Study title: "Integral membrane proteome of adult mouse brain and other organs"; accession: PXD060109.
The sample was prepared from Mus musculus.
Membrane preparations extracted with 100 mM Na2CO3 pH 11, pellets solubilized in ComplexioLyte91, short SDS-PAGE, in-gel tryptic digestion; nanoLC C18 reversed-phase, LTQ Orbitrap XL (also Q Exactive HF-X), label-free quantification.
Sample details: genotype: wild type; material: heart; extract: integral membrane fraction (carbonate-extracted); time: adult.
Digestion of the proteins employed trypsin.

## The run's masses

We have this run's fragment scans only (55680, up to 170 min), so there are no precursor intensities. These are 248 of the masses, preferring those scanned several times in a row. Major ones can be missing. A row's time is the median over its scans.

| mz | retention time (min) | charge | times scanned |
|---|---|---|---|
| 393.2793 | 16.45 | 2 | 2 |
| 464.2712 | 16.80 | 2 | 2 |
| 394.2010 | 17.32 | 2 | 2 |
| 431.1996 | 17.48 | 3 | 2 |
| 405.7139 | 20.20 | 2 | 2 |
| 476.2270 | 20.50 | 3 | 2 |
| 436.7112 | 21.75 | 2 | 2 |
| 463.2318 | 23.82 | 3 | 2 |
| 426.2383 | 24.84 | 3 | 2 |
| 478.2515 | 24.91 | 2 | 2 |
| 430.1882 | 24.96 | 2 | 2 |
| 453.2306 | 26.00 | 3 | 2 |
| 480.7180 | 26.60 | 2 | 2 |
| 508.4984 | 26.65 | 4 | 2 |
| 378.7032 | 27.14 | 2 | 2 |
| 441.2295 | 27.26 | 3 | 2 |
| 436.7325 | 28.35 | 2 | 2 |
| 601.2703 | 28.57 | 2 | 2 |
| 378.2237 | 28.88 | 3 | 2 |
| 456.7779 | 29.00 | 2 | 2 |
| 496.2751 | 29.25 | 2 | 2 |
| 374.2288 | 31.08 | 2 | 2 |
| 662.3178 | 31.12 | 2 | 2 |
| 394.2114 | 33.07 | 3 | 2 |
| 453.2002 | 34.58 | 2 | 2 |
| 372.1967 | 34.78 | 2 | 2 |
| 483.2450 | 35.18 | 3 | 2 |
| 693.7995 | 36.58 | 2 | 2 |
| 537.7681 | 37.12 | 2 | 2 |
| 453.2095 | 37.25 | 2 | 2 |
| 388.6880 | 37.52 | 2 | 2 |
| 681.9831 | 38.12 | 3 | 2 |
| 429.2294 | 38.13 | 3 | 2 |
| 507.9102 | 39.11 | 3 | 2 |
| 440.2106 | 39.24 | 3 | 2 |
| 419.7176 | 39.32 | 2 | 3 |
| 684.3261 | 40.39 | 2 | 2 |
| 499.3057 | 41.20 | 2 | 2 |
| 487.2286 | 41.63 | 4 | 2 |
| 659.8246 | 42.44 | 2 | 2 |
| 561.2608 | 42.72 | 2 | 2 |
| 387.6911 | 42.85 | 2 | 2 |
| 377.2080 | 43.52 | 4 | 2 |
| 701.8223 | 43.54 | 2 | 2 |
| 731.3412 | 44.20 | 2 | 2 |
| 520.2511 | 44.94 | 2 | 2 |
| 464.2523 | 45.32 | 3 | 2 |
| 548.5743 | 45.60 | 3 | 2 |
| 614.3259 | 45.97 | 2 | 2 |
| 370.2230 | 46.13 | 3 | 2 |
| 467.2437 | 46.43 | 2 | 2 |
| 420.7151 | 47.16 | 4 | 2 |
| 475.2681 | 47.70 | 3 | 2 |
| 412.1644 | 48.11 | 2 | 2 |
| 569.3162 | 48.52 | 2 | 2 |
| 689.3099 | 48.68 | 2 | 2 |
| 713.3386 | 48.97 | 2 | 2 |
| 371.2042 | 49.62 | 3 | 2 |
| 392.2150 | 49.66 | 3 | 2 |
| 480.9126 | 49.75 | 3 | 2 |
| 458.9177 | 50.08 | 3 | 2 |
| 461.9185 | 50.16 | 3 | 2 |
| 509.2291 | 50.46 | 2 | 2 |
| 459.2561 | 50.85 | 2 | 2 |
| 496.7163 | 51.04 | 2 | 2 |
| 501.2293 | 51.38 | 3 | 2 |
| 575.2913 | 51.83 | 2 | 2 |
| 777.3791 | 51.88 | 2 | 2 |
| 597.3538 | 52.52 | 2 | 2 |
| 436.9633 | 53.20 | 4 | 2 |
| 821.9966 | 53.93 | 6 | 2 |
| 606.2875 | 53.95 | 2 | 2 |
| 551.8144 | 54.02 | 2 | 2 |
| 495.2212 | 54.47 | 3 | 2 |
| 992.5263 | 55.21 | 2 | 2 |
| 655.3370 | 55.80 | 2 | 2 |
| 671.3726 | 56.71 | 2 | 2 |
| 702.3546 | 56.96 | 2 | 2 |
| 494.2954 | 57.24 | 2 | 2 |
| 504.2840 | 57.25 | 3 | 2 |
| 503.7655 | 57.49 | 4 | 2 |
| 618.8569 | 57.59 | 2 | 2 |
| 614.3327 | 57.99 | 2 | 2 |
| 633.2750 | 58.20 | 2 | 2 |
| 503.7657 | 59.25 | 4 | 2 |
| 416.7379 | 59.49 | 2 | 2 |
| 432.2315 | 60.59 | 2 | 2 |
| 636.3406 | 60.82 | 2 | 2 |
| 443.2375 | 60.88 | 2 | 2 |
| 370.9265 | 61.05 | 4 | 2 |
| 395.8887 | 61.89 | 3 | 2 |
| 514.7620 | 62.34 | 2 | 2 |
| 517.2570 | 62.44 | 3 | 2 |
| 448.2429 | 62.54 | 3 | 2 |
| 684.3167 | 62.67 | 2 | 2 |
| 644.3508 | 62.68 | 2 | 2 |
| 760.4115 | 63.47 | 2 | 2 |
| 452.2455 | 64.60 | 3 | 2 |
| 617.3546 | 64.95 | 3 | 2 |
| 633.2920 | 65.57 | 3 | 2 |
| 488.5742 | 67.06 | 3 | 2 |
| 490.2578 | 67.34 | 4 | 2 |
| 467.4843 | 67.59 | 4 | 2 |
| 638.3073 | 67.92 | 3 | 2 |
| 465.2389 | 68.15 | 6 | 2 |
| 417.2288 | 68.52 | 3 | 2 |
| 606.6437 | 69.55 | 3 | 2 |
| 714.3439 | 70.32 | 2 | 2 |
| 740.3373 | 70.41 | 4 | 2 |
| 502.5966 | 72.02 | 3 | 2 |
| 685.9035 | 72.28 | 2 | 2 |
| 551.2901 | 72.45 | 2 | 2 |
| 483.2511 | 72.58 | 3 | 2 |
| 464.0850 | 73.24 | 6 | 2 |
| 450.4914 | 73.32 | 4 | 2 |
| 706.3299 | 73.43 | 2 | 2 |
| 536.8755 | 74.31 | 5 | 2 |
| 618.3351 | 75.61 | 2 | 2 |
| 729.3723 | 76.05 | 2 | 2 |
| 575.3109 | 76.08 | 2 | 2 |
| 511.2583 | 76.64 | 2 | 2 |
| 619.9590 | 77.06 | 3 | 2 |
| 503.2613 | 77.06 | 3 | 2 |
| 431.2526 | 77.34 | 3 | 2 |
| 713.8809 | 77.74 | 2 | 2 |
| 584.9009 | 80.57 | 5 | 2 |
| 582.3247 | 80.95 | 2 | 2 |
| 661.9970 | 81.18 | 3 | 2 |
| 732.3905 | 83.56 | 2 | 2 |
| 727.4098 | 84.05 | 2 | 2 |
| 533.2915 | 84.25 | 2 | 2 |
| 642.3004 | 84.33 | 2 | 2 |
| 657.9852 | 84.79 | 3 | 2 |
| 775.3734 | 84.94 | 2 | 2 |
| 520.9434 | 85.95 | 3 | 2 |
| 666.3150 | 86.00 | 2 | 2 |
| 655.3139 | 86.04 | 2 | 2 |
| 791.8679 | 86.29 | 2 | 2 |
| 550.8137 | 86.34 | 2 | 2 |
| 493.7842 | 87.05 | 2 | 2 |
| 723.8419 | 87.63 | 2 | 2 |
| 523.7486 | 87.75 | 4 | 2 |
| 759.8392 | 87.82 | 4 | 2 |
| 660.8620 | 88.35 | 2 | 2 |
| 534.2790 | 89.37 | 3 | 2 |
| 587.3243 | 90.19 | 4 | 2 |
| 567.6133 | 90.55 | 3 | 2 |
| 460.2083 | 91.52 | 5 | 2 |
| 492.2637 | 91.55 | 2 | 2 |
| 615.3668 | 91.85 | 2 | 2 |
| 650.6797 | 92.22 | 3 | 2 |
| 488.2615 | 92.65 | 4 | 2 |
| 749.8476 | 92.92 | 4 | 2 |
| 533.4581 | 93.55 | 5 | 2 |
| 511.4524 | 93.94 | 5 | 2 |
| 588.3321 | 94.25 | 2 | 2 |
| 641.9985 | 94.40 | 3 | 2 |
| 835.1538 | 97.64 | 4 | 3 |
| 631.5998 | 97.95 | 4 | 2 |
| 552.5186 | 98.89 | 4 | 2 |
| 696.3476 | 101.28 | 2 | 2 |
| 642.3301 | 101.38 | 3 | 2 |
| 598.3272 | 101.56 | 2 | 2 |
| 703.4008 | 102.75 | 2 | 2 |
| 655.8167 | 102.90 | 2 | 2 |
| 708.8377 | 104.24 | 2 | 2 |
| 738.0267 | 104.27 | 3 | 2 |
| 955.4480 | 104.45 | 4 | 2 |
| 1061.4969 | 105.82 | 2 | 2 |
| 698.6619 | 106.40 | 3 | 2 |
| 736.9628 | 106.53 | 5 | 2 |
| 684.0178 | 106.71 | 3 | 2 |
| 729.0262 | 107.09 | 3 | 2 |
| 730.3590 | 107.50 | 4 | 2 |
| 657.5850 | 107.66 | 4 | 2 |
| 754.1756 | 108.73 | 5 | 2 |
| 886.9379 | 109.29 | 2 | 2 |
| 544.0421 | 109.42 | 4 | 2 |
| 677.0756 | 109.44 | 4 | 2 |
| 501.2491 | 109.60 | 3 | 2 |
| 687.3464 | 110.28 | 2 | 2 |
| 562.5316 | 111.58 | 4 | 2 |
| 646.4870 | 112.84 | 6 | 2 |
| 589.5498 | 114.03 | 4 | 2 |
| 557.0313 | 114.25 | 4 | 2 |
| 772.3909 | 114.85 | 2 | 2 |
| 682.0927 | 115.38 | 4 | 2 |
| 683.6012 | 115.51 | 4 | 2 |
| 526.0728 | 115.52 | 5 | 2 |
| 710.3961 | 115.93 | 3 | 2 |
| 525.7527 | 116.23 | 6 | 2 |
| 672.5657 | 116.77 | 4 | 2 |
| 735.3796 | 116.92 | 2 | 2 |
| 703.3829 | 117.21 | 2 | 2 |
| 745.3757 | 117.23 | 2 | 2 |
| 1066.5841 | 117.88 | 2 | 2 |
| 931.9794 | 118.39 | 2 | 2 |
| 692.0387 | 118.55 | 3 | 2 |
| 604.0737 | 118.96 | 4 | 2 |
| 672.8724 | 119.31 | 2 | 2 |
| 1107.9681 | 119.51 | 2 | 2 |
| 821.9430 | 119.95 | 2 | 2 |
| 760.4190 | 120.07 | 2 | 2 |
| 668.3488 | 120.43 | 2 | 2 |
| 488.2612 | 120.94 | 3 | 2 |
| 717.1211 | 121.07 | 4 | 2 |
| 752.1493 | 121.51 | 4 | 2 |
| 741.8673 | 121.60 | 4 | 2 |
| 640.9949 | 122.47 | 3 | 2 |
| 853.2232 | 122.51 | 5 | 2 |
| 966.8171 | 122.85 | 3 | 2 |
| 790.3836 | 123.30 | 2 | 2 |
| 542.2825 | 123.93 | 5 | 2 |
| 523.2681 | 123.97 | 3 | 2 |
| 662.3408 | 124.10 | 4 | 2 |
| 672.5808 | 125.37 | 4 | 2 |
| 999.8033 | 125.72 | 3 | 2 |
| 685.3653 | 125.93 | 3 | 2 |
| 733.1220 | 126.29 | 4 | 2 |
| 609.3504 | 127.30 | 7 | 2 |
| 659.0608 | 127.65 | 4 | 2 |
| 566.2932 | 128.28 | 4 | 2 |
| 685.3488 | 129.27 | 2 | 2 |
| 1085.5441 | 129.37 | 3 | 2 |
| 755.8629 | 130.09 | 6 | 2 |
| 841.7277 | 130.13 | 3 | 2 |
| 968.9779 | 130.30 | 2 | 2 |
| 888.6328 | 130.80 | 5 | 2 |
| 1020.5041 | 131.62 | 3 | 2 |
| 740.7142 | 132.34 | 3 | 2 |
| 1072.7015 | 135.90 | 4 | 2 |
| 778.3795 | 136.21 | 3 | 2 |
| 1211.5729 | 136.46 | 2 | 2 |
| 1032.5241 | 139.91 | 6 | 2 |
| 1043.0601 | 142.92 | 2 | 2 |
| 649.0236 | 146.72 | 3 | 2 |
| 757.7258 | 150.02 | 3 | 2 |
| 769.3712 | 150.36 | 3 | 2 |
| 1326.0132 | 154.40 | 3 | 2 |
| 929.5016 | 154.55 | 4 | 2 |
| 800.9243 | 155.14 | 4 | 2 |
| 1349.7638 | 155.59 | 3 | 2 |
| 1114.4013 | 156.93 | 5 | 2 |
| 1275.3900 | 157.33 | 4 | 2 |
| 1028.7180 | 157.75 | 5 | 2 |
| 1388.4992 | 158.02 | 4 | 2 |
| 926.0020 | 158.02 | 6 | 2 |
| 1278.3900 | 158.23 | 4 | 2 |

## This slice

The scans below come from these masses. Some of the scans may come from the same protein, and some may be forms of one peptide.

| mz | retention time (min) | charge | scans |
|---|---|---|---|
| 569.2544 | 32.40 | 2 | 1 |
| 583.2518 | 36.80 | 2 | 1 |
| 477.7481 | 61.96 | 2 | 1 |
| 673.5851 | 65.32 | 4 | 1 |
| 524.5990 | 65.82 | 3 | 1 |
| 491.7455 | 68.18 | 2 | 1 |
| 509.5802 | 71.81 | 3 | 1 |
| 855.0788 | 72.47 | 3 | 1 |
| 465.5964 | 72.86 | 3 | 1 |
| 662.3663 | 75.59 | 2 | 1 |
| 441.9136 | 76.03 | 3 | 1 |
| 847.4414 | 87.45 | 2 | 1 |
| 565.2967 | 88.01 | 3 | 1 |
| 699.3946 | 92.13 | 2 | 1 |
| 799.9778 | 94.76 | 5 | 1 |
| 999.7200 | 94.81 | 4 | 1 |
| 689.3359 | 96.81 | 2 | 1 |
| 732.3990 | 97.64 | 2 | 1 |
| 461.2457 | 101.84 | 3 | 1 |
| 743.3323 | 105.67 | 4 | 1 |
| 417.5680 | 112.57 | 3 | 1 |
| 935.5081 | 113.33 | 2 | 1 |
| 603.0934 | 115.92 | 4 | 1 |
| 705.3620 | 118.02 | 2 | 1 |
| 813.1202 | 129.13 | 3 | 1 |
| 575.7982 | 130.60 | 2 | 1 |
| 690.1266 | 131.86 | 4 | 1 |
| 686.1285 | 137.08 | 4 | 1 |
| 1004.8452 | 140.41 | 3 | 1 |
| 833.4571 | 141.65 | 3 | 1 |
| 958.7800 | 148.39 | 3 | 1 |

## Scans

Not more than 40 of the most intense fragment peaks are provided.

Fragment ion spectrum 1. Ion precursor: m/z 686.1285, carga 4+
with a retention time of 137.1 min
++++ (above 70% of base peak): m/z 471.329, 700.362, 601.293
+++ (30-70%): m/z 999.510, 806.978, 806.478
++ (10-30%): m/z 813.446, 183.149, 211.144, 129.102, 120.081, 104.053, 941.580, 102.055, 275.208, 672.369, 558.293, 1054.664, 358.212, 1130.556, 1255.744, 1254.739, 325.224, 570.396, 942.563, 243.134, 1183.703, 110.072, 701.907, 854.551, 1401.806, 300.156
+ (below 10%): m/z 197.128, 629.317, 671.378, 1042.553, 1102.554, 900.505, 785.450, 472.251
Likeliest peptide: SRDIEVLEGMPLFAELSGNLVPVKK - near certain, 99%
Protein: Ankyrin-1 (Ank1, Q02357)
Matched peaks:
275.208	y2
471.329	y4
570.396	y5
854.551	y8
941.580	y9
1054.664	y10
1183.703	y11
1254.739	y12
1401.806	y13
806.478	y15 2+
900.505	y17 2+
472.251	b4
601.293	b5
700.362	b6
813.446	b7
999.510	b9
1130.556	b10
129.102	y1-H2O
672.369	a6
785.450	a7
1102.554	a10
183.149	int PL-CO
197.128	int VP
211.144	int PL
243.134	int IE
300.156	int LEG
325.224	int PVK
358.212	int PLF
558.293	int PLFAE
671.378	int PLFAEL
102.055	immonium E
104.053	immonium M
120.081	immonium F
806.978	y15 2+ M+1
1255.744	y12 M+1

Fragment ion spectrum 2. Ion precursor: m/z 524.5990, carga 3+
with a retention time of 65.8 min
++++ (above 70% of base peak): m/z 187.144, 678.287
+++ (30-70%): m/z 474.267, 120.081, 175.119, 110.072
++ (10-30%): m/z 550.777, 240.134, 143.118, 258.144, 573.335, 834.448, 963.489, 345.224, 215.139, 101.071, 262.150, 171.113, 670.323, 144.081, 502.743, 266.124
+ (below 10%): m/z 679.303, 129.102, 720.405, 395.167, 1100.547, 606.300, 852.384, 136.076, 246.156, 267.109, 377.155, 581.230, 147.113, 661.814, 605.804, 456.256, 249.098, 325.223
Likeliest peptide: TLEQHENFVEVAR - near certain, 99%
Protein: Ankyrin-1 (Ank1, Q02357)
Matched peaks:
175.119	y1
246.156	y2
345.224	y3
474.267	y4
573.335	y5
720.405	y6
834.448	y7
963.489	y8
1100.547	y9
550.777	y9 2+
215.139	b2
852.384	b7
456.256	y4-H2O
605.804	y10-H2O 2+
670.323	y11-H2O 2+
187.144	a2
143.118	int VA-CO
171.113	int VA
249.098	int HE-H2O
266.124	int QH
267.109	int HE
377.155	int EQH-H2O
395.167	int EQH
101.071	immonium Q
110.072	immonium H
120.081	immonium F
606.300	y10-H2O 2+ M+1

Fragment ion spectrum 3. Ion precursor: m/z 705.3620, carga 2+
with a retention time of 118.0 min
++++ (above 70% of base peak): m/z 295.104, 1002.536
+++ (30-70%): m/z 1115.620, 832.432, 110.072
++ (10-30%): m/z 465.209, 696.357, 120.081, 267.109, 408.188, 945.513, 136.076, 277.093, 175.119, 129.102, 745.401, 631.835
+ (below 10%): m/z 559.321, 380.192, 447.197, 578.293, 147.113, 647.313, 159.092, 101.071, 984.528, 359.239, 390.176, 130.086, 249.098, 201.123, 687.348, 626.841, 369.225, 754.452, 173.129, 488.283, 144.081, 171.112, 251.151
Likeliest peptide: [Formyl]-EHLGLSWAELAR - very likely, 90%
Protein: Ankyrin-1 (Ank1, Q02357)
Matched peaks:
175.119	y1
359.239	y3
488.283	y4
559.321	y5
745.401	y6
832.432	y7
945.513	y8
1002.536	y9
1115.620	y10
626.841	y11 2+
295.104	b2
408.188	b3
465.209	b4
578.293	b5
984.528	y9-H2O
277.093	b2-H2O
390.176	b3-H2O
447.197	b4-H2O
647.313	b6-H2O
267.109	a2
380.192	a3
696.357	prec-H2O 2+
171.112	int LG
173.129	int LS-CO
201.123	int LS
251.151	int HL
110.072	immonium H
159.092	immonium W

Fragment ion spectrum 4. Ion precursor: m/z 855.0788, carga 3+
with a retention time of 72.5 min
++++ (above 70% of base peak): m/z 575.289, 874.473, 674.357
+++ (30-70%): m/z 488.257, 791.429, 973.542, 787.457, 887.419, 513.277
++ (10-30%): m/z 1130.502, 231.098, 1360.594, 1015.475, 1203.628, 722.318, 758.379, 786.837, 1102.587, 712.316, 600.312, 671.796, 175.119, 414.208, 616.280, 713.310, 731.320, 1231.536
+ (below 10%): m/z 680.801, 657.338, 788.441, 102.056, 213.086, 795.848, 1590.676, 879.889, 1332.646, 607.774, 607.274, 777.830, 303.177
Likeliest peptide: RQEVSGTEQDTETEVSLVSGQQR - near certain, 99%
Protein: Ankyrin-1 (Ank1, Q02357)
Matched peaks:
175.119	y1
303.177	y2
488.257	y4
575.289	y5
674.357	y6
874.473	y8
973.542	y9
1102.587	y10
1203.628	y11
414.208	b3
513.277	b4
600.312	b5
657.338	b6
758.379	b7
887.419	b8
1015.475	b9
1130.502	b10
616.280	b11 2+
1360.594	b12
680.801	b12 2+
731.320	b13 2+
1590.676	b14
795.848	b14 2+
607.274	b11-H2O 2+
607.774	b11-NH3 2+
671.796	b12-H2O 2+
722.318	b13-H2O 2+
786.837	b14-H2O 2+
879.889	b16-H2O 2+
213.086	int TE-H2O
231.098	int TE
102.056	immonium E

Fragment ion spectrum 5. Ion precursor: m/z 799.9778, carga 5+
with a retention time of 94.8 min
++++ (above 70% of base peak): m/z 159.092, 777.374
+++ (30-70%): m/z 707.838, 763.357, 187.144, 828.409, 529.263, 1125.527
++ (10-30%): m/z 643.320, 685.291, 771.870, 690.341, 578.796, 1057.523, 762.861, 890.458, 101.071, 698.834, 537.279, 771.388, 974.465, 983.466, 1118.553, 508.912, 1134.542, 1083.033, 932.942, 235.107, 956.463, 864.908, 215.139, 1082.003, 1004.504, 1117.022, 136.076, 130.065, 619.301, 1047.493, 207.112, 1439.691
Likeliest peptide: TLDWDKQGSTAVHPQEATQSSWQEEVTQGPHSFQR - very likely, 90%
Protein: Ankyrin-1 (Ank1, Q02357)
Matched peaks:
537.279	y4
771.388	y6
828.409	y7
956.463	y8
1057.523	y9
529.263	y9 2+
578.796	y10 2+
643.320	y11 2+
707.838	y12 2+
771.870	y13 2+
864.908	y14 2+
215.139	b2
1439.691	b13
932.942	b17 2+
983.466	b18 2+
1047.493	b19 2+
1134.542	b21 2+
698.834	y12-H2O 2+
762.861	y13-H2O 2+
763.357	y13-NH3 2+
974.465	b18-H2O 2+
1082.003	b20-H2O 2+
1125.527	b21-H2O 2+
187.144	a2
207.112	int SF-CO
235.107	int SF
101.071	immonium Q
159.092	immonium W

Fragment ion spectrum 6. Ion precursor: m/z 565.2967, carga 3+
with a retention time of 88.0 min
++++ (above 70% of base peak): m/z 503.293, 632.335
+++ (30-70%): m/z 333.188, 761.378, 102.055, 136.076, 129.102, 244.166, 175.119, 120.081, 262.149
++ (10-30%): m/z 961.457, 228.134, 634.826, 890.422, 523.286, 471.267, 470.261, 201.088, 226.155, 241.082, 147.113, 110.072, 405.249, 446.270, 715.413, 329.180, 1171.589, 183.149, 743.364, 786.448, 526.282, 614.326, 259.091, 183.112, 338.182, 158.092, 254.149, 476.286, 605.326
Likeliest peptide: LNTPPPLAEEEGLASR - near certain, 99%
Protein: Ankyrin-1 (Ank1, Q02357)
Matched peaks:
175.119	y1
262.149	y2
333.188	y3
446.270	y4
503.293	y5
632.335	y6
761.378	y7
890.422	y8
961.457	y9
1171.589	y11
634.826	y12 2+
228.134	b2
329.180	b3
523.286	b5
158.092	y1-NH3
614.326	y6-H2O
743.364	y7-H2O
715.413	b7-H2O
786.448	b8-H2O
201.088	int AE
241.082	int EE-H2O
259.091	int EE
405.249	int PPPL
476.286	int PPPLA
605.326	int PPPLAE
102.055	immonium E

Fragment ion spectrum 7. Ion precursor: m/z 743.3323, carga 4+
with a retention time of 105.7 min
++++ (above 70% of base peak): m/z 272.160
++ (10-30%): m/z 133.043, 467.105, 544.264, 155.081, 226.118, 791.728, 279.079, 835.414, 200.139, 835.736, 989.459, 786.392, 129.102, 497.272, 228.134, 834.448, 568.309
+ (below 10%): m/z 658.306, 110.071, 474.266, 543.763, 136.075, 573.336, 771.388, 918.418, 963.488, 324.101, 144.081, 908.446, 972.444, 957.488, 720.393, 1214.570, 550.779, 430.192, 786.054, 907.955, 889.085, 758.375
Likeliest peptide: no confident match

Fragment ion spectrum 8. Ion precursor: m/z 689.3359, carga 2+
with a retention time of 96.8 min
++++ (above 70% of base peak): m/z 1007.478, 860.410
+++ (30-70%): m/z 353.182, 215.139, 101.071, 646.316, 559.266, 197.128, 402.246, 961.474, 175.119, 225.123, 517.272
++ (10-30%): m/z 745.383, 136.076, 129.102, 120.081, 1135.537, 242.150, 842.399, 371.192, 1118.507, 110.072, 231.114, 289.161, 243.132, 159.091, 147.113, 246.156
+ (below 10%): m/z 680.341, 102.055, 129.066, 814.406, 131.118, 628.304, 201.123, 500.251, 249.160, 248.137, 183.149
Likeliest peptide: ELQFS[Formyl]VEDINR - very likely, 90%
Protein: Ankyrin-1 (Ank1, Q02357)
Matched peaks:
175.119	y1
289.161	y2
402.246	y3
517.272	y4
646.316	y5
745.383	y6
860.410	y7
1007.478	y8
1135.537	y9
243.132	b2
371.192	b3
628.304	y5-H2O
842.399	y7-H2O
1118.507	y9-NH3
559.266	y9-H2O 2+
225.123	b2-H2O
353.182	b3-H2O
500.251	b4-H2O
102.055	a1
215.139	a2
242.150	int LQ
101.071	immonium Q
120.081	immonium F

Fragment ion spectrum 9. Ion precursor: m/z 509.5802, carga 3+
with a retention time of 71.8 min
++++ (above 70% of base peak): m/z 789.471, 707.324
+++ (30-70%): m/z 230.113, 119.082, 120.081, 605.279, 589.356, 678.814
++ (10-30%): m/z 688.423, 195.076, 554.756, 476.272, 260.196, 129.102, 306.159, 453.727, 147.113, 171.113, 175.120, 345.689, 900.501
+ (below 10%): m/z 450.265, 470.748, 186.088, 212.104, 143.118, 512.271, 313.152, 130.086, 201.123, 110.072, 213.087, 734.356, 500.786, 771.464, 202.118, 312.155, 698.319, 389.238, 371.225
Likeliest peptide: LGFTSDTDRVEMR - near certain, 99%
Protein: Ankyrin-1 (Ank1, Q02357)
Matched peaks:
175.120	y1
306.159	y2
345.689	y5 2+
453.727	y7 2+
554.756	y9 2+
605.279	y10 2+
678.814	y11 2+
707.324	y12 2+
171.113	b2
698.319	y12-H2O 2+
143.118	a2
120.081	immonium F
Probably mixed in: TQTVLSELK (2+), giving y1 147.113, b2 230.113, y2 260.196, y3 389.238, y4 476.272, y5 589.356, y6 688.423, y7 789.471

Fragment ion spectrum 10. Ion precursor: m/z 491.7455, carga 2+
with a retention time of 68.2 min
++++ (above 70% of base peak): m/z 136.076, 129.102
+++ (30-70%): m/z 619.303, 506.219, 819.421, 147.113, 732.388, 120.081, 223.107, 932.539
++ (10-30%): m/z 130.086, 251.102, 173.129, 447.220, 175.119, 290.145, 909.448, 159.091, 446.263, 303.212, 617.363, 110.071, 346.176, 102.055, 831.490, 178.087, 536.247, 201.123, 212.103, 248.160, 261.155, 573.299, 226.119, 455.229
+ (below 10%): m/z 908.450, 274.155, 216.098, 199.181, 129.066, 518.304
Likeliest peptide: YSILSES[Formyl]R - very likely, 85%
Protein: Ankyrin-1 (Ank1, Q02357)
Matched peaks:
175.119	y1
290.145	y2
506.219	y4
619.303	y5
732.388	y6
819.421	y7
251.102	b2
346.176	b3-H2O
223.107	a2
173.129	int SI-CO
201.123	int SI
102.055	immonium E
136.076	immonium Y

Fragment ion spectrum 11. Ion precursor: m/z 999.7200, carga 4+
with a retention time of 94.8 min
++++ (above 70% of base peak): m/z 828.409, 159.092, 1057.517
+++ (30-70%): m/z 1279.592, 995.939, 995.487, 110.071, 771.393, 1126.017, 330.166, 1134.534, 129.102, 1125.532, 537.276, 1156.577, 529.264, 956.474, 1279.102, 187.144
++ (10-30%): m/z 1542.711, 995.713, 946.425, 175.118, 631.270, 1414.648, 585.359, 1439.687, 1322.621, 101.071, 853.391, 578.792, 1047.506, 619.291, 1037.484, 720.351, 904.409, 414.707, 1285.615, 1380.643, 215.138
Same neutral mass as scan 5, at another charge and at about the same time. Recurring here: scan 5's b21 2+, y4, y6, y7, y8, y9, y9 2+ and y10 2+.
Likeliest peptide: TLDWDKQGSTAVHPQEATQSSWQEEVTQGPHSFQR - very likely, 90%
Protein: Ankyrin-1 (Ank1, Q02357)
Matched peaks:
175.118	y1
537.276	y4
771.393	y6
828.409	y7
414.707	y7 2+
956.474	y8
1057.517	y9
529.264	y9 2+
1156.577	y10
578.792	y10 2+
1285.615	y11
1414.648	y12
1542.711	y13
1279.102	y22 2+
215.138	b2
330.166	b3
631.270	b5
1439.687	b13
720.351	b13 2+
1047.506	b19 2+
1134.534	b21 2+
904.409	b24 3+
1125.532	b21-H2O 2+
1126.017	b21-NH3 2+
187.144	a2
101.071	immonium Q
110.071	immonium H
159.092	immonium W

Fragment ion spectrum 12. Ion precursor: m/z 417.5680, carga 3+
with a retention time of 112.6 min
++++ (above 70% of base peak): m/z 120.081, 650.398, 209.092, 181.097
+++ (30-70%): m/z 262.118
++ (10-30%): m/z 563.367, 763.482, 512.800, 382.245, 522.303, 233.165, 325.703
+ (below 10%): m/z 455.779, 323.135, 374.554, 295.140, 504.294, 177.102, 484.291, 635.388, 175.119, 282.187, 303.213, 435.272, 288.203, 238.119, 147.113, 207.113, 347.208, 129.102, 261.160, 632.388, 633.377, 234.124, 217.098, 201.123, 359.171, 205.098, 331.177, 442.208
Likeliest peptide: EPGGFLSFLRK - near certain, 99%
Protein: Ankyrin-1 (Ank1, Q02357)
Matched peaks:
147.113	y1
303.213	y2
563.367	y4
282.187	y4 2+
650.398	y5
325.703	y5 2+
763.482	y6
382.245	y6 2+
455.779	y7 2+
484.291	y8 2+
512.800	y9 2+
374.554	y10 3+
129.102	y1-H2O
632.388	y5-H2O
633.377	y5-NH3
209.092	b2-H2O
323.135	b4-H2O
177.102	int GF-CO
201.123	int LS
205.098	int GF
233.165	int FL-CO
261.160	int FL
262.118	int GGF
359.171	int PGGF
504.294	int SFLR
120.081	immonium F

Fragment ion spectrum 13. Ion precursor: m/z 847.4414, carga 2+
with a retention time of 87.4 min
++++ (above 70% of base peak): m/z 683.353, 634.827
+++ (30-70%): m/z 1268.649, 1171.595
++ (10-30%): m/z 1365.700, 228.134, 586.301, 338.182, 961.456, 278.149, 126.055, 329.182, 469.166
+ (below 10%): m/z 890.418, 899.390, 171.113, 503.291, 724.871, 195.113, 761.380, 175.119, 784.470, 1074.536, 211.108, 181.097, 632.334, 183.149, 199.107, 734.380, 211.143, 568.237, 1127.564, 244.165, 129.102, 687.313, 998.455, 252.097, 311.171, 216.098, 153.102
Same neutral mass as scan 6, at another charge. Recurring here: that scan's y1, y5, y6, y7, y8, y9, y11 and y12 2+.
Likeliest peptide: LNTPPPLAEEEGLASR - near certain, 99%
Protein: Ankyrin-1 (Ank1, Q02357)
Matched peaks:
175.119	y1
503.291	y5
632.334	y6
761.380	y7
890.418	y8
961.456	y9
1074.536	y10
1171.595	y11
586.301	y11 2+
1268.649	y12
634.827	y12 2+
1365.700	y13
683.353	y13 2+
228.134	b2
329.182	b3
724.871	y14-H2O 2+
211.108	b2-NH3
311.171	b3-H2O
171.113	int GL
181.097	int TP-H2O
183.149	int PL-CO
195.113	int PP
199.107	int TP
211.143	int PL
216.098	int NT

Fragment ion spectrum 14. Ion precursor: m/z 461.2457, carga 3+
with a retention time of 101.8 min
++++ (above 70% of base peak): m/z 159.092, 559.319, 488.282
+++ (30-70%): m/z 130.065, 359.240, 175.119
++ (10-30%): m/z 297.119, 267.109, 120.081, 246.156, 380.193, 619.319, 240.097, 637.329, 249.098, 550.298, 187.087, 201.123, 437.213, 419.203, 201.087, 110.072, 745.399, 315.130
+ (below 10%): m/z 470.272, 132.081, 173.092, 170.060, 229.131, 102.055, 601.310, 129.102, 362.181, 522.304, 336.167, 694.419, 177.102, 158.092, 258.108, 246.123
Against scan 3, the neutral mass is about 27.99 Da lighter. The peaks in common include scan 3's y1, y3, y4, y5 and y6. Moved by the same mass: scan 3's b2 to 267.109, b3 to 380.193, b4 to 437.213, b5 to 550.298.
Likeliest peptide: EHLGLSWAELAR - near certain, 99%
Protein: Ankyrin-1 (Ank1, Q02357)
Matched peaks:
175.119	y1
246.156	y2
359.240	y3
488.282	y4
559.319	y5
745.399	y6
267.109	b2
380.193	b3
437.213	b4
550.298	b5
637.329	b6
158.092	y1-NH3
229.131	y2-NH3
470.272	y4-H2O
249.098	b2-H2O
362.181	b3-H2O
419.203	b4-H2O
619.319	b6-H2O
102.055	a1
522.304	a5
173.092	int AE-CO
201.087	int AE
201.123	int LS
110.072	immonium H
159.092	immonium W

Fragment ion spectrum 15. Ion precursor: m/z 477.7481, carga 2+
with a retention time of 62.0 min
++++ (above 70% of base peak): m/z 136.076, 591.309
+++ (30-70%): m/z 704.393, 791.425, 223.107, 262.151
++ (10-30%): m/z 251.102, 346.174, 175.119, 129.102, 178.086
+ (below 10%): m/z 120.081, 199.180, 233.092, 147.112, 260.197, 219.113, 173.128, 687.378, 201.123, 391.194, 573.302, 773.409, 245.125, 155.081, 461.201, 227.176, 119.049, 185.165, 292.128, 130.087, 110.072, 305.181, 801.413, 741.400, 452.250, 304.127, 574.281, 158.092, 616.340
Against scan 10, this peptide measures about 27.99 Da lighter. Recurring here: scan 10's b2 and y1. Moved by the same mass: that scan's y2 to 262.151, y5 to 591.309, y6 to 704.393, y7 to 791.425.
Likeliest peptide: YSILSESR - near certain, 99%
Protein: Ankyrin-1 (Ank1, Q02357)
Matched peaks:
175.119	y1
262.151	y2
391.194	y3
591.309	y5
704.393	y6
791.425	y7
251.102	b2
158.092	y1-NH3
245.125	y2-NH3
461.201	y4-NH3
573.302	y5-H2O
574.281	y5-NH3
773.409	y7-H2O
233.092	b2-H2O
346.174	b3-H2O
223.107	a2
173.128	int SI-CO
199.180	int IL-CO
201.123	int SI
227.176	int IL
136.076	immonium Y

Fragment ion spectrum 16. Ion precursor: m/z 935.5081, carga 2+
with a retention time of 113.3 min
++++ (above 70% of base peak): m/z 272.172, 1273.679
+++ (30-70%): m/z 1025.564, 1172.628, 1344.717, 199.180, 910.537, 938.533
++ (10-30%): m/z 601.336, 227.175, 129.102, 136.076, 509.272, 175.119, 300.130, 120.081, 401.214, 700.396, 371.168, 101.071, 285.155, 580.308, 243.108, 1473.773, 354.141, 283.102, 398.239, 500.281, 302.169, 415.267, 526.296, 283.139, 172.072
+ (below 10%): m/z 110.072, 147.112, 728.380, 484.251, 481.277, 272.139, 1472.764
Likeliest peptide: LLGNQATFS[Formyl]PIVTVEPR - very likely, 90%
Protein: Ankyrin-1 (Ank1, Q02357)
Matched peaks:
175.119	y1
272.172	y2
401.214	y3
500.281	y4
601.336	y5
700.396	y6
910.537	y8
1025.564	y9
1172.628	y10
1273.679	y11
1344.717	y12
1472.764	y13
227.175	b2
398.239	b4
526.296	b5
728.380	y13-NH3 2+
509.272	b5-NH3
580.308	b6-NH3
199.180	a2
172.072	int GN
243.108	int NQ
285.155	int LGN
300.130	int GNQ
371.168	int GNQA
101.071	immonium Q
120.081	immonium F
1473.773	y13 M+1

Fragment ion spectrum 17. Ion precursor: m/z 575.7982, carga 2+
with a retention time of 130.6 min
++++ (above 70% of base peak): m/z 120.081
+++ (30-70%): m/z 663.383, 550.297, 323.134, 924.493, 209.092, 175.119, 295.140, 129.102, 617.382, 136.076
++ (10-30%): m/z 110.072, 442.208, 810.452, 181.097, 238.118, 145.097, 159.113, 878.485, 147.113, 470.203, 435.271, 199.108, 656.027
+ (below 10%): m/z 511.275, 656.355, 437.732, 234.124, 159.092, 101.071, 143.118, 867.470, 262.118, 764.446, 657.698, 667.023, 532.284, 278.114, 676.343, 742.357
Likeliest peptide: EPGGFLS[Formyl]FLR - very likely, 90%
Protein: Ankyrin-1 (Ank1, Q02357)
Matched peaks:
175.119	y1
435.271	y3
550.297	y4
663.383	y5
810.452	y6
867.470	y7
924.493	y8
511.275	y9 2+
532.284	y4-H2O
209.092	b2-H2O
323.134	b4-H2O
470.203	b5-H2O
199.108	a2
262.118	int GGF
120.081	immonium F

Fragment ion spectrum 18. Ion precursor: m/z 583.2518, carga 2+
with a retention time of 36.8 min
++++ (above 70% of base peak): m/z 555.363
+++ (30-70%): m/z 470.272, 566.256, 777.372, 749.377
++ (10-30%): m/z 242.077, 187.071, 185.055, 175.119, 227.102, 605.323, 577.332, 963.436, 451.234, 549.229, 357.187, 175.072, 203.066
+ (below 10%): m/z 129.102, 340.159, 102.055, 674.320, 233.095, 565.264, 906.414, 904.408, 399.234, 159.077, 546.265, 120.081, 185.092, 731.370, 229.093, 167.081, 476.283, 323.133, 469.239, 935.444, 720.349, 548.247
Likeliest peptide: DSGEGDT[Formyl]TSLR - likely, 75%; alternatively DSGEGDTTS[Formyl]LR - long shot, 10%; alternatively DSGEGDTT[Formyl]SLR - long shot, 5%
Protein: Ankyrin-1 (Ank1, Q02357)
Matched peaks (best match):
175.119	y1
476.283	y4
605.323	y5
720.349	y6
777.372	y7
906.414	y8
963.436	y9
203.066	b2
185.055	b2-H2O
242.077	b3-H2O
175.072	a2
102.055	immonium E

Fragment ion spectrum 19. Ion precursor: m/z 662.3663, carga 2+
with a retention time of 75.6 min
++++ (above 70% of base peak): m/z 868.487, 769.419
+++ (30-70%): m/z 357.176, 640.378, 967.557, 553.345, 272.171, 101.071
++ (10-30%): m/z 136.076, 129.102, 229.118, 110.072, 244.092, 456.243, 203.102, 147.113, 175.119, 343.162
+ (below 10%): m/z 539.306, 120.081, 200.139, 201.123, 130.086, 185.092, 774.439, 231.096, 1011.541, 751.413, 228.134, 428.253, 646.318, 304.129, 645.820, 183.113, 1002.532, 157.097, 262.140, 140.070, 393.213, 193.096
Likeliest peptide: LDQVVESPAIPR - near certain, 99%
Protein: Ankyrin-1 (Ank1, Q02357)
Matched peaks:
175.119	y1
272.171	y2
553.345	y5
640.378	y6
769.419	y7
868.487	y8
967.557	y9
229.118	b2
357.176	b3
456.243	b4
751.413	y7-H2O
539.306	y10-H2O 2+
201.123	a2
428.253	a4
157.097	int SP-CO
185.092	int SP
200.139	int QV-CO
228.134	int QV
244.092	int DQ
343.162	int DQV
101.071	immonium Q

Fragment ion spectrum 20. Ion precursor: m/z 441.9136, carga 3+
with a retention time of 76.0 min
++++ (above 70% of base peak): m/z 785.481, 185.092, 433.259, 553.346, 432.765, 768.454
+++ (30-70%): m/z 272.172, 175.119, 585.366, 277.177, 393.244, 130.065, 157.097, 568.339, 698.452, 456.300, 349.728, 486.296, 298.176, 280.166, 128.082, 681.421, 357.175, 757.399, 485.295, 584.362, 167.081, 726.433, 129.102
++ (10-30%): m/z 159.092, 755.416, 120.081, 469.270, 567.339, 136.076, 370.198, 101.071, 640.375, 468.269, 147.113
The same neutral mass as scan 19, in a different charge state and at about the same time. The peaks in common include that scan's b3, y1, y2, y5 and y6.
Likeliest peptide: LDQVVESPAIPR - near certain, 99%
Protein: Ankyrin-1 (Ank1, Q02357)
Matched peaks:
175.119	y1
272.172	y2
553.346	y5
277.177	y5 2+
640.375	y6
357.175	b3
101.071	immonium Q

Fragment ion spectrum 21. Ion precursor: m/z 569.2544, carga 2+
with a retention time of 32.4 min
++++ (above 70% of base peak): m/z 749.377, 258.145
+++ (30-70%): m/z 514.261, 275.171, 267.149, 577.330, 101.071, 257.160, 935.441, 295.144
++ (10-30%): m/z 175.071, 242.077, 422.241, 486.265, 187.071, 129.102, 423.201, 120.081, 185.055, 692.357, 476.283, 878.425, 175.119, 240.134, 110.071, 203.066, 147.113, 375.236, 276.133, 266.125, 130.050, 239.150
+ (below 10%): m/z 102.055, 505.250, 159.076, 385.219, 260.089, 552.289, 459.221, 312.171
Likeliest peptide: DSGEGDTTSLR - near certain, 99%
Protein: Ankyrin-1 (Ank1, Q02357)
Matched peaks:
175.119	y1
375.236	y3
476.283	y4
577.330	y5
692.357	y6
749.377	y7
878.425	y8
935.441	y9
203.066	b2
260.089	b3
459.221	y9-H2O 2+
185.055	b2-H2O
242.077	b3-H2O
175.071	a2
102.055	immonium E

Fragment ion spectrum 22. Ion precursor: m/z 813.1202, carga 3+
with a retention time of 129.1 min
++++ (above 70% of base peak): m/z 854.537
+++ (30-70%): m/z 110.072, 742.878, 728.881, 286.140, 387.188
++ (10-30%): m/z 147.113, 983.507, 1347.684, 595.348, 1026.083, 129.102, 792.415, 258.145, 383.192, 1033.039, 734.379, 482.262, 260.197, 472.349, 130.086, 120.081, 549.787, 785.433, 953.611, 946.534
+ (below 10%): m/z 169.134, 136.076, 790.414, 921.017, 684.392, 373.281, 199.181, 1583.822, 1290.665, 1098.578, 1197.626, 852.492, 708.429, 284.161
Likeliest peptide: S[Formyl]GLTPLHLVSQEGHVPVADVLIK - long shot, 30%; alternatively [Formyl]-SGLTPLHLVSQEGHVPVADVLIK - long shot, 30%; alternatively SGLT[Formyl]PLHLVSQEGHVPVADVLIK - long shot, 25%
Protein: Ankyrin-1 (Ank1, Q02357)
Matched peaks (best match):
147.113	y1
260.197	y2
373.281	y3
472.349	y4
854.537	y8
953.611	y9
852.492	y16 2+
921.017	y17 2+
1026.083	y19 2+
286.140	b3
387.188	b4
734.379	b7
946.534	b9
1290.665	b12
1347.684	b13
742.878	b14 2+
1583.822	b15
792.415	b15 2+
983.507	b19 2+
1033.039	b20 2+
129.102	y1-H2O
130.086	y1-NH3
258.145	a3
383.192	int PVAD
482.262	int PVADV
595.348	int PVADVL
110.072	immonium H

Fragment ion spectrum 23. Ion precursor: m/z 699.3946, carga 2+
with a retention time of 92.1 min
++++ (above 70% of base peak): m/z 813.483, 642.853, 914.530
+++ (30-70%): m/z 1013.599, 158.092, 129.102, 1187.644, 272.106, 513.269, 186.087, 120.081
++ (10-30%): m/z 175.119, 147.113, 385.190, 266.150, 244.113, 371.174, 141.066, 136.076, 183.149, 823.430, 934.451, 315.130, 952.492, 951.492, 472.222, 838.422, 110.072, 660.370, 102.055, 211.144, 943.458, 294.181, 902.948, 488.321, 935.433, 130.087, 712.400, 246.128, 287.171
Likeliest peptide: IPC[Propionamide]VTPETVVIR - very likely, 90%
Protein: Ankyrin-1 (Ank1, Q02357)
Matched peaks:
175.119	y1
813.483	y7
914.530	y8
1013.599	y9
1187.644	y10
642.853	y11 2+
211.144	b2
385.190	b3
158.092	y1-NH3
183.149	a2
244.113	int PC[Propionamide]-CO
272.106	int PC[Propionamide]
371.174	int PC[Propionamide]V
472.222	int PC[Propionamide]VT
102.055	immonium E

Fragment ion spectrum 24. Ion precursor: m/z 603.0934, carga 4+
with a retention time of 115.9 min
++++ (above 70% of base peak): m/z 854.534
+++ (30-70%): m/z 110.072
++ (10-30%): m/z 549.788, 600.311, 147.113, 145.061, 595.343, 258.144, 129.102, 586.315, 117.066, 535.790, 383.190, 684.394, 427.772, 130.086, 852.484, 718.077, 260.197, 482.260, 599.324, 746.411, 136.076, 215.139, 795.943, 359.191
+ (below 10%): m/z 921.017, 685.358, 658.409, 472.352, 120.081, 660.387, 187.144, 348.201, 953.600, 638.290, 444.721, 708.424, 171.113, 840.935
Likeliest peptide: SGLTPLHLVSQEGHVPVADVLIK - near certain, 99%
Protein: Ankyrin-1 (Ank1, Q02357)
Matched peaks:
147.113	y1
260.197	y2
187.144	y3 2+
472.352	y4
658.409	y6
854.534	y8
427.772	y8 2+
953.600	y9
746.411	y14 2+
795.943	y15 2+
852.484	y16 2+
921.017	y17 2+
684.394	y19 3+
718.077	y20 3+
145.061	b2
258.144	b3
359.191	b4
129.102	y1-H2O
130.086	y1-NH3
117.066	a2
171.113	int GL
215.139	int LT
348.201	int PLH
383.190	int PVAD
482.260	int PVADV
595.343	int PVADVL
110.072	immonium H

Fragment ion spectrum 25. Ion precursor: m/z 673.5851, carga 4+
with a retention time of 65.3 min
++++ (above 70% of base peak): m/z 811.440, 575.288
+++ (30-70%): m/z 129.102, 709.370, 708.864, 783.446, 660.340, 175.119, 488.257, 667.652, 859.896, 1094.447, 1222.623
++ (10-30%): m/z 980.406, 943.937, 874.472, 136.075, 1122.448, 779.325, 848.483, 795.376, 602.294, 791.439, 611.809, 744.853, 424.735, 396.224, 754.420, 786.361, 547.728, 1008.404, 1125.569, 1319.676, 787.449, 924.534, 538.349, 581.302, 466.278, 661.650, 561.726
Compared with scan 4, the neutral mass is about 128.10 Da heavier. Shared peaks include scan 4's y1, y4, y5 and y8. Moved by the same mass, divided by the ion's charge: that scan's b12 2+ to 744.853 (b13 2+ here), b13 2+ to 795.376 (b14 2+ here), b14 2+ to 859.896 (b15 2+ here).
Likeliest peptide: KRQEVSGTEQDTETEVSLVSGQQR - very likely, 90%
Protein: Ankyrin-1 (Ank1, Q02357)
Matched peaks:
175.119	y1
488.257	y4
575.288	y5
787.449	y7
874.472	y8
744.853	b13 2+
795.376	b14 2+
859.896	b15 2+
708.864	y13-NH3 2+
1125.569	b10-H2O
786.361	b14-H2O 2+
943.937	b17-H2O 2+
709.370	y13-NH3 2+ M+1
Probably mixed in: VKQDMPPPGGYGPIDYKR (3+), giving y3 466.278, y4 581.302, b5 602.294, y6 791.439, y11 1222.623, y12 1319.676

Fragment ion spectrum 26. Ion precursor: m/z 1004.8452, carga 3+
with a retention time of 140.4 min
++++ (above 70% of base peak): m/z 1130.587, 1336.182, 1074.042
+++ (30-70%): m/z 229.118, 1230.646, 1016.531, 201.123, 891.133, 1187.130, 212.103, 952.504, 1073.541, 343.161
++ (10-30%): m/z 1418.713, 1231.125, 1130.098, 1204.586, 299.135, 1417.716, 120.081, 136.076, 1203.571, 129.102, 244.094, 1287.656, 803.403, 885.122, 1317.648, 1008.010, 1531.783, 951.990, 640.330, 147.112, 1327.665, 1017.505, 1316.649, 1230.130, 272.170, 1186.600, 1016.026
Likeliest peptide: VENPNSLLDQSTALLTLWVDREGENAK - near certain, 99%
Protein: Ankyrin-1 (Ank1, Q02357)
Matched peaks:
147.112	y1
803.403	y7
1017.505	y9
1203.571	y10
1316.649	y11
1417.716	y12
951.990	y17 2+
1016.026	y18 2+
1073.541	y19 2+
1130.098	y20 2+
1230.130	y22 2+
229.118	b2
343.161	b3
129.102	y1-H2O
201.123	a2
299.135	int PNS
640.330	int PNSLLD
1074.042	y19 2+ M+1
1317.648	y11 M+1
1418.713	y12 M+1

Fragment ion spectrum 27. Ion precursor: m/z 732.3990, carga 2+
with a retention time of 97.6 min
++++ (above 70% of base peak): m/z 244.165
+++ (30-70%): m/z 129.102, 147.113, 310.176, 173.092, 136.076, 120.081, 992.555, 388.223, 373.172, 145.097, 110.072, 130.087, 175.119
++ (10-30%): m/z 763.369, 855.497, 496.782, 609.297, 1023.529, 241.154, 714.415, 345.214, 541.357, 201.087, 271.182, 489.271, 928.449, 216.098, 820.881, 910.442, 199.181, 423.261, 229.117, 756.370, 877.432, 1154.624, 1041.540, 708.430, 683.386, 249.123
Likeliest peptide: TAEAVHFATLLYK - near certain, 99%
Protein: Ankyrin-1 (Ank1, Q02357)
Matched peaks:
147.113	y1
310.176	y2
423.261	y3
708.430	y6
855.497	y7
992.555	y8
496.782	y8 2+
173.092	b2
373.172	b4
609.297	b6
756.370	b7
928.449	b9
1041.540	b10
1154.624	b11
129.102	y1-H2O
130.087	y1-NH3
910.442	b9-H2O
1023.529	b10-H2O
145.097	a2
201.087	int AE
110.072	immonium H
120.081	immonium F
136.076	immonium Y

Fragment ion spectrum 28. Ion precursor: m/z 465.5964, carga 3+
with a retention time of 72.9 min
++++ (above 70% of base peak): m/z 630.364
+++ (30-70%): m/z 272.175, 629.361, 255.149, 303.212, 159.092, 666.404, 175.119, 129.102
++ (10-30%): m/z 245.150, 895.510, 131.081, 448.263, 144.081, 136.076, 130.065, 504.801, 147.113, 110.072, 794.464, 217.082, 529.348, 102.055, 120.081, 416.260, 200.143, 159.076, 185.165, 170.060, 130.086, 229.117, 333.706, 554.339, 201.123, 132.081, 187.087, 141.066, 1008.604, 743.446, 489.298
Likeliest peptide: ASEVLTQHLLQR - near certain, 99%
Protein: Uncharacterized protein C15orf61 homolog (Q0VG49)
Matched peaks:
175.119	y1
416.260	y3
529.348	y4
666.404	y5
333.706	y5 2+
794.464	y6
895.510	y7
448.263	y7 2+
1008.604	y8
504.801	y8 2+
554.339	y9 2+
159.076	b2
141.066	b2-H2O
131.081	a2
102.055	immonium E
110.072	immonium H

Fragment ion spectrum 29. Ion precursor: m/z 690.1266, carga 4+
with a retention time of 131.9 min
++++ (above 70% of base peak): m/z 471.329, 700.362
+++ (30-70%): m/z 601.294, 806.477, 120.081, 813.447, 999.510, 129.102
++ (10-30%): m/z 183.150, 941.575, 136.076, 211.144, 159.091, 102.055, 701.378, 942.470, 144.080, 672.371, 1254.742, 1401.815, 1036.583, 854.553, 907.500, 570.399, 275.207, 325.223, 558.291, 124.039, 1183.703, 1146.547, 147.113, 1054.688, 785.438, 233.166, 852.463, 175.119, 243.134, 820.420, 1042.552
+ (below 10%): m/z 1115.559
Compared with scan 1, this peptide measures about 15.99 Da heavier. Recurring here: scan 1's y4, y5, y8, y9, y11, y12, y13 and y15 2+. Moved by the same mass: scan 1's b10 to 1146.547.
Likeliest peptide: SRDIEVLEGM[Oxidation]PLFAELSGNLVPVKK - near certain, 99%
Protein: Ankyrin-1 (Ank1, Q02357)
Matched peaks:
147.113	y1
275.207	y2
471.329	y4
570.399	y5
854.553	y8
941.575	y9
1183.703	y11
1254.742	y12
1401.815	y13
806.477	y15 2+
601.294	b5
700.362	b6
813.447	b7
999.510	b9
1146.547	b10
129.102	y1-H2O
672.371	a6
183.150	int PL-CO
211.144	int PL
243.134	int IE
325.223	int PVK
558.291	int PLFAE
102.055	immonium E
120.081	immonium F

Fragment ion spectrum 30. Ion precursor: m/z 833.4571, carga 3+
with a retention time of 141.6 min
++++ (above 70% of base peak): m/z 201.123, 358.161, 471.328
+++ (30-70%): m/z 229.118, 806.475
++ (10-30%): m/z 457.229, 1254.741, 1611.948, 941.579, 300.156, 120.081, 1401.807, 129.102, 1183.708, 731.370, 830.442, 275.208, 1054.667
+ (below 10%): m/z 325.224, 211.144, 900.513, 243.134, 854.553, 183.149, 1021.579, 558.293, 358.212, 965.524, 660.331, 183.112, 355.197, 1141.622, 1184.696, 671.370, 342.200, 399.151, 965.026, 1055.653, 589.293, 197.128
Relative to scan 1, this peptide measures about 243.14 Da lighter. The peaks in common include scan 1's y8, y9, y10, y11, y12, y13, y15 2+ and y17 2+. Shifted by that mass: that scan's b4 to 229.118 (b2 here), b5 to 358.161 (b3 here), b6 to 457.229 (b4 here).
Likeliest peptide: DIEVLEGMPLFAELSGNLVPVKK - near certain, 99%
Protein: Ankyrin-1 (Ank1, Q02357)
Matched peaks:
275.208	y2
471.328	y4
854.553	y8
941.579	y9
1054.667	y10
1183.708	y11
1254.741	y12
1401.807	y13
1611.948	y15
806.475	y15 2+
900.513	y17 2+
965.026	y18 2+
1021.579	y19 2+
229.118	b2
358.161	b3
457.229	b4
129.102	y1-H2O
201.123	a2
183.149	int PL-CO
197.128	int VP
211.144	int PL
243.134	int IE
300.156	int LEG
325.224	int PVK
342.200	int IEV
358.212	int PLF
558.293	int PLFAE
120.081	immonium F
965.524	y18 2+ M+1

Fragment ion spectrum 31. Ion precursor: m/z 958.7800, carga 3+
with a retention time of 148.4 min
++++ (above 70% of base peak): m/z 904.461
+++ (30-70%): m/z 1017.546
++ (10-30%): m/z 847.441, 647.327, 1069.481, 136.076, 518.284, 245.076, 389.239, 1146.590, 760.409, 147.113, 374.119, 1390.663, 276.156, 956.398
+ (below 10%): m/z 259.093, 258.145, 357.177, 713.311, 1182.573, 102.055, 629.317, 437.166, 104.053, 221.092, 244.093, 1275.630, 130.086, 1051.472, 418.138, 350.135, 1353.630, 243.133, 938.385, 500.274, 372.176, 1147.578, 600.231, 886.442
Likeliest peptide: YGESYLDQILNGMDEELGSLEELEK - near certain, 99%
Protein: Ankyrin-1 (Ank1, Q02357)
Matched peaks:
147.113	y1
276.156	y2
389.239	y3
518.284	y4
647.327	y5
760.409	y6
847.441	y7
904.461	y8
1017.546	y9
1146.590	y10
1275.630	y11
1390.663	y12
221.092	b2
350.135	b3
437.166	b4
600.231	b5
713.311	b6
956.398	b8
1069.481	b9
1182.573	b10
1353.630	b12
130.086	y1-NH3
258.145	y2-H2O
500.274	y4-H2O
629.317	y5-H2O
886.442	y8-H2O
938.385	b8-H2O
1051.472	b9-H2O
243.133	int EL
244.093	int DQ
245.076	int DE
259.093	int EE
357.177	int LDQ
372.176	int EEL
374.119	int DEE
418.138	int NGMD
102.055	immonium E
104.053	immonium M
136.076	immonium Y

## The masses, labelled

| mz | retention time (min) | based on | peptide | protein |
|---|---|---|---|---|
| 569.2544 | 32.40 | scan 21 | DSGEGDTTSLR | Ank1 |
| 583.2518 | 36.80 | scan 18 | DSGEGDT[Formyl]TSLR (site uncertain) | Ank1 |
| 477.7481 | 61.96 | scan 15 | YSILSESR | Ank1 |
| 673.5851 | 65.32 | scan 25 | KRQEVSGTEQDTETEVSLVSGQQR | Ank1 |
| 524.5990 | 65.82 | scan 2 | TLEQHENFVEVAR | Ank1 |
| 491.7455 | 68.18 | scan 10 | YSILSES[Formyl]R | Ank1 |
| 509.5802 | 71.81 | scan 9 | LGFTSDTDRVEMR | Ank1 |
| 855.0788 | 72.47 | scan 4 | RQEVSGTEQDTETEVSLVSGQQR | Ank1 |
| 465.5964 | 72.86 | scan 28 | ASEVLTQHLLQR | Uncharacterized protein C15orf61 homolog (Q0VG49) |
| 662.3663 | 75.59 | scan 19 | LDQVVESPAIPR | Ank1 |
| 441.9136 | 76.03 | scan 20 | LDQVVESPAIPR | Ank1 |
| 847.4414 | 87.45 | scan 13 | LNTPPPLAEEEGLASR | Ank1 |
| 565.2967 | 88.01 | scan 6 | LNTPPPLAEEEGLASR | Ank1 |
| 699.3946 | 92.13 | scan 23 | IPC[Propionamide]VTPETVVIR | Ank1 |
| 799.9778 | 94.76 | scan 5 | TLDWDKQGSTAVHPQEATQSSWQEEVTQGPHSFQR | Ank1 |
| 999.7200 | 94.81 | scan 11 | TLDWDKQGSTAVHPQEATQSSWQEEVTQGPHSFQR | Ank1 |
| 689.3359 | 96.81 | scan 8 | ELQFS[Formyl]VEDINR | Ank1 |
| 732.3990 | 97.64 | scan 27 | TAEAVHFATLLYK | Ank1 |
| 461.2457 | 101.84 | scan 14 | EHLGLSWAELAR | Ank1 |
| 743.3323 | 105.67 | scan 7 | not assigned | - |
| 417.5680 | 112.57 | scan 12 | EPGGFLSFLRK | Ank1 |
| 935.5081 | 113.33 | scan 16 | LLGNQATFS[Formyl]PIVTVEPR | Ank1 |
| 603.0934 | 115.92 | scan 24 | SGLTPLHLVSQEGHVPVADVLIK | Ank1 |
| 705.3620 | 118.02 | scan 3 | [Formyl]-EHLGLSWAELAR | Ank1 |
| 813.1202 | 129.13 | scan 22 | S[Formyl]GLTPLHLVSQEGHVPVADVLIK (site uncertain) | Ank1 |
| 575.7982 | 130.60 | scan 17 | EPGGFLS[Formyl]FLR | Ank1 |
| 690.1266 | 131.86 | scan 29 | SRDIEVLEGM[Oxidation]PLFAELSGNLVPVKK | Ank1 |
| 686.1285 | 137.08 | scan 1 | SRDIEVLEGMPLFAELSGNLVPVKK | Ank1 |
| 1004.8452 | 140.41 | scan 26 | VENPNSLLDQSTALLTLWVDREGENAK | Ank1 |
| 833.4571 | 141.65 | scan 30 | DIEVLEGMPLFAELSGNLVPVKK | Ank1 |
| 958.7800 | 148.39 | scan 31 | YGESYLDQILNGMDEELGSLEELEK | Ank1 |

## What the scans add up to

- Scans 1, 2, 3, 4, 5, 6, 8, 9, 10, 11, 12, 13, 14, 15, 16, 17, 18, 19, 20, 21, 22, 23, 24, 25, 26, 27, 29, 30 and 31: 21 peptides of Ankyrin-1 (Ank1, Q02357). These scans cover residues 663-685, 846-869, 955-970, 1020-1044, 1117-1133, 1157-1167, 1215-1227, 1265-1302, 1331-1341, 1382-1402, 1408-1430, 1433-1459, 1644-1667 and 1689-1723 of its 1862 residues.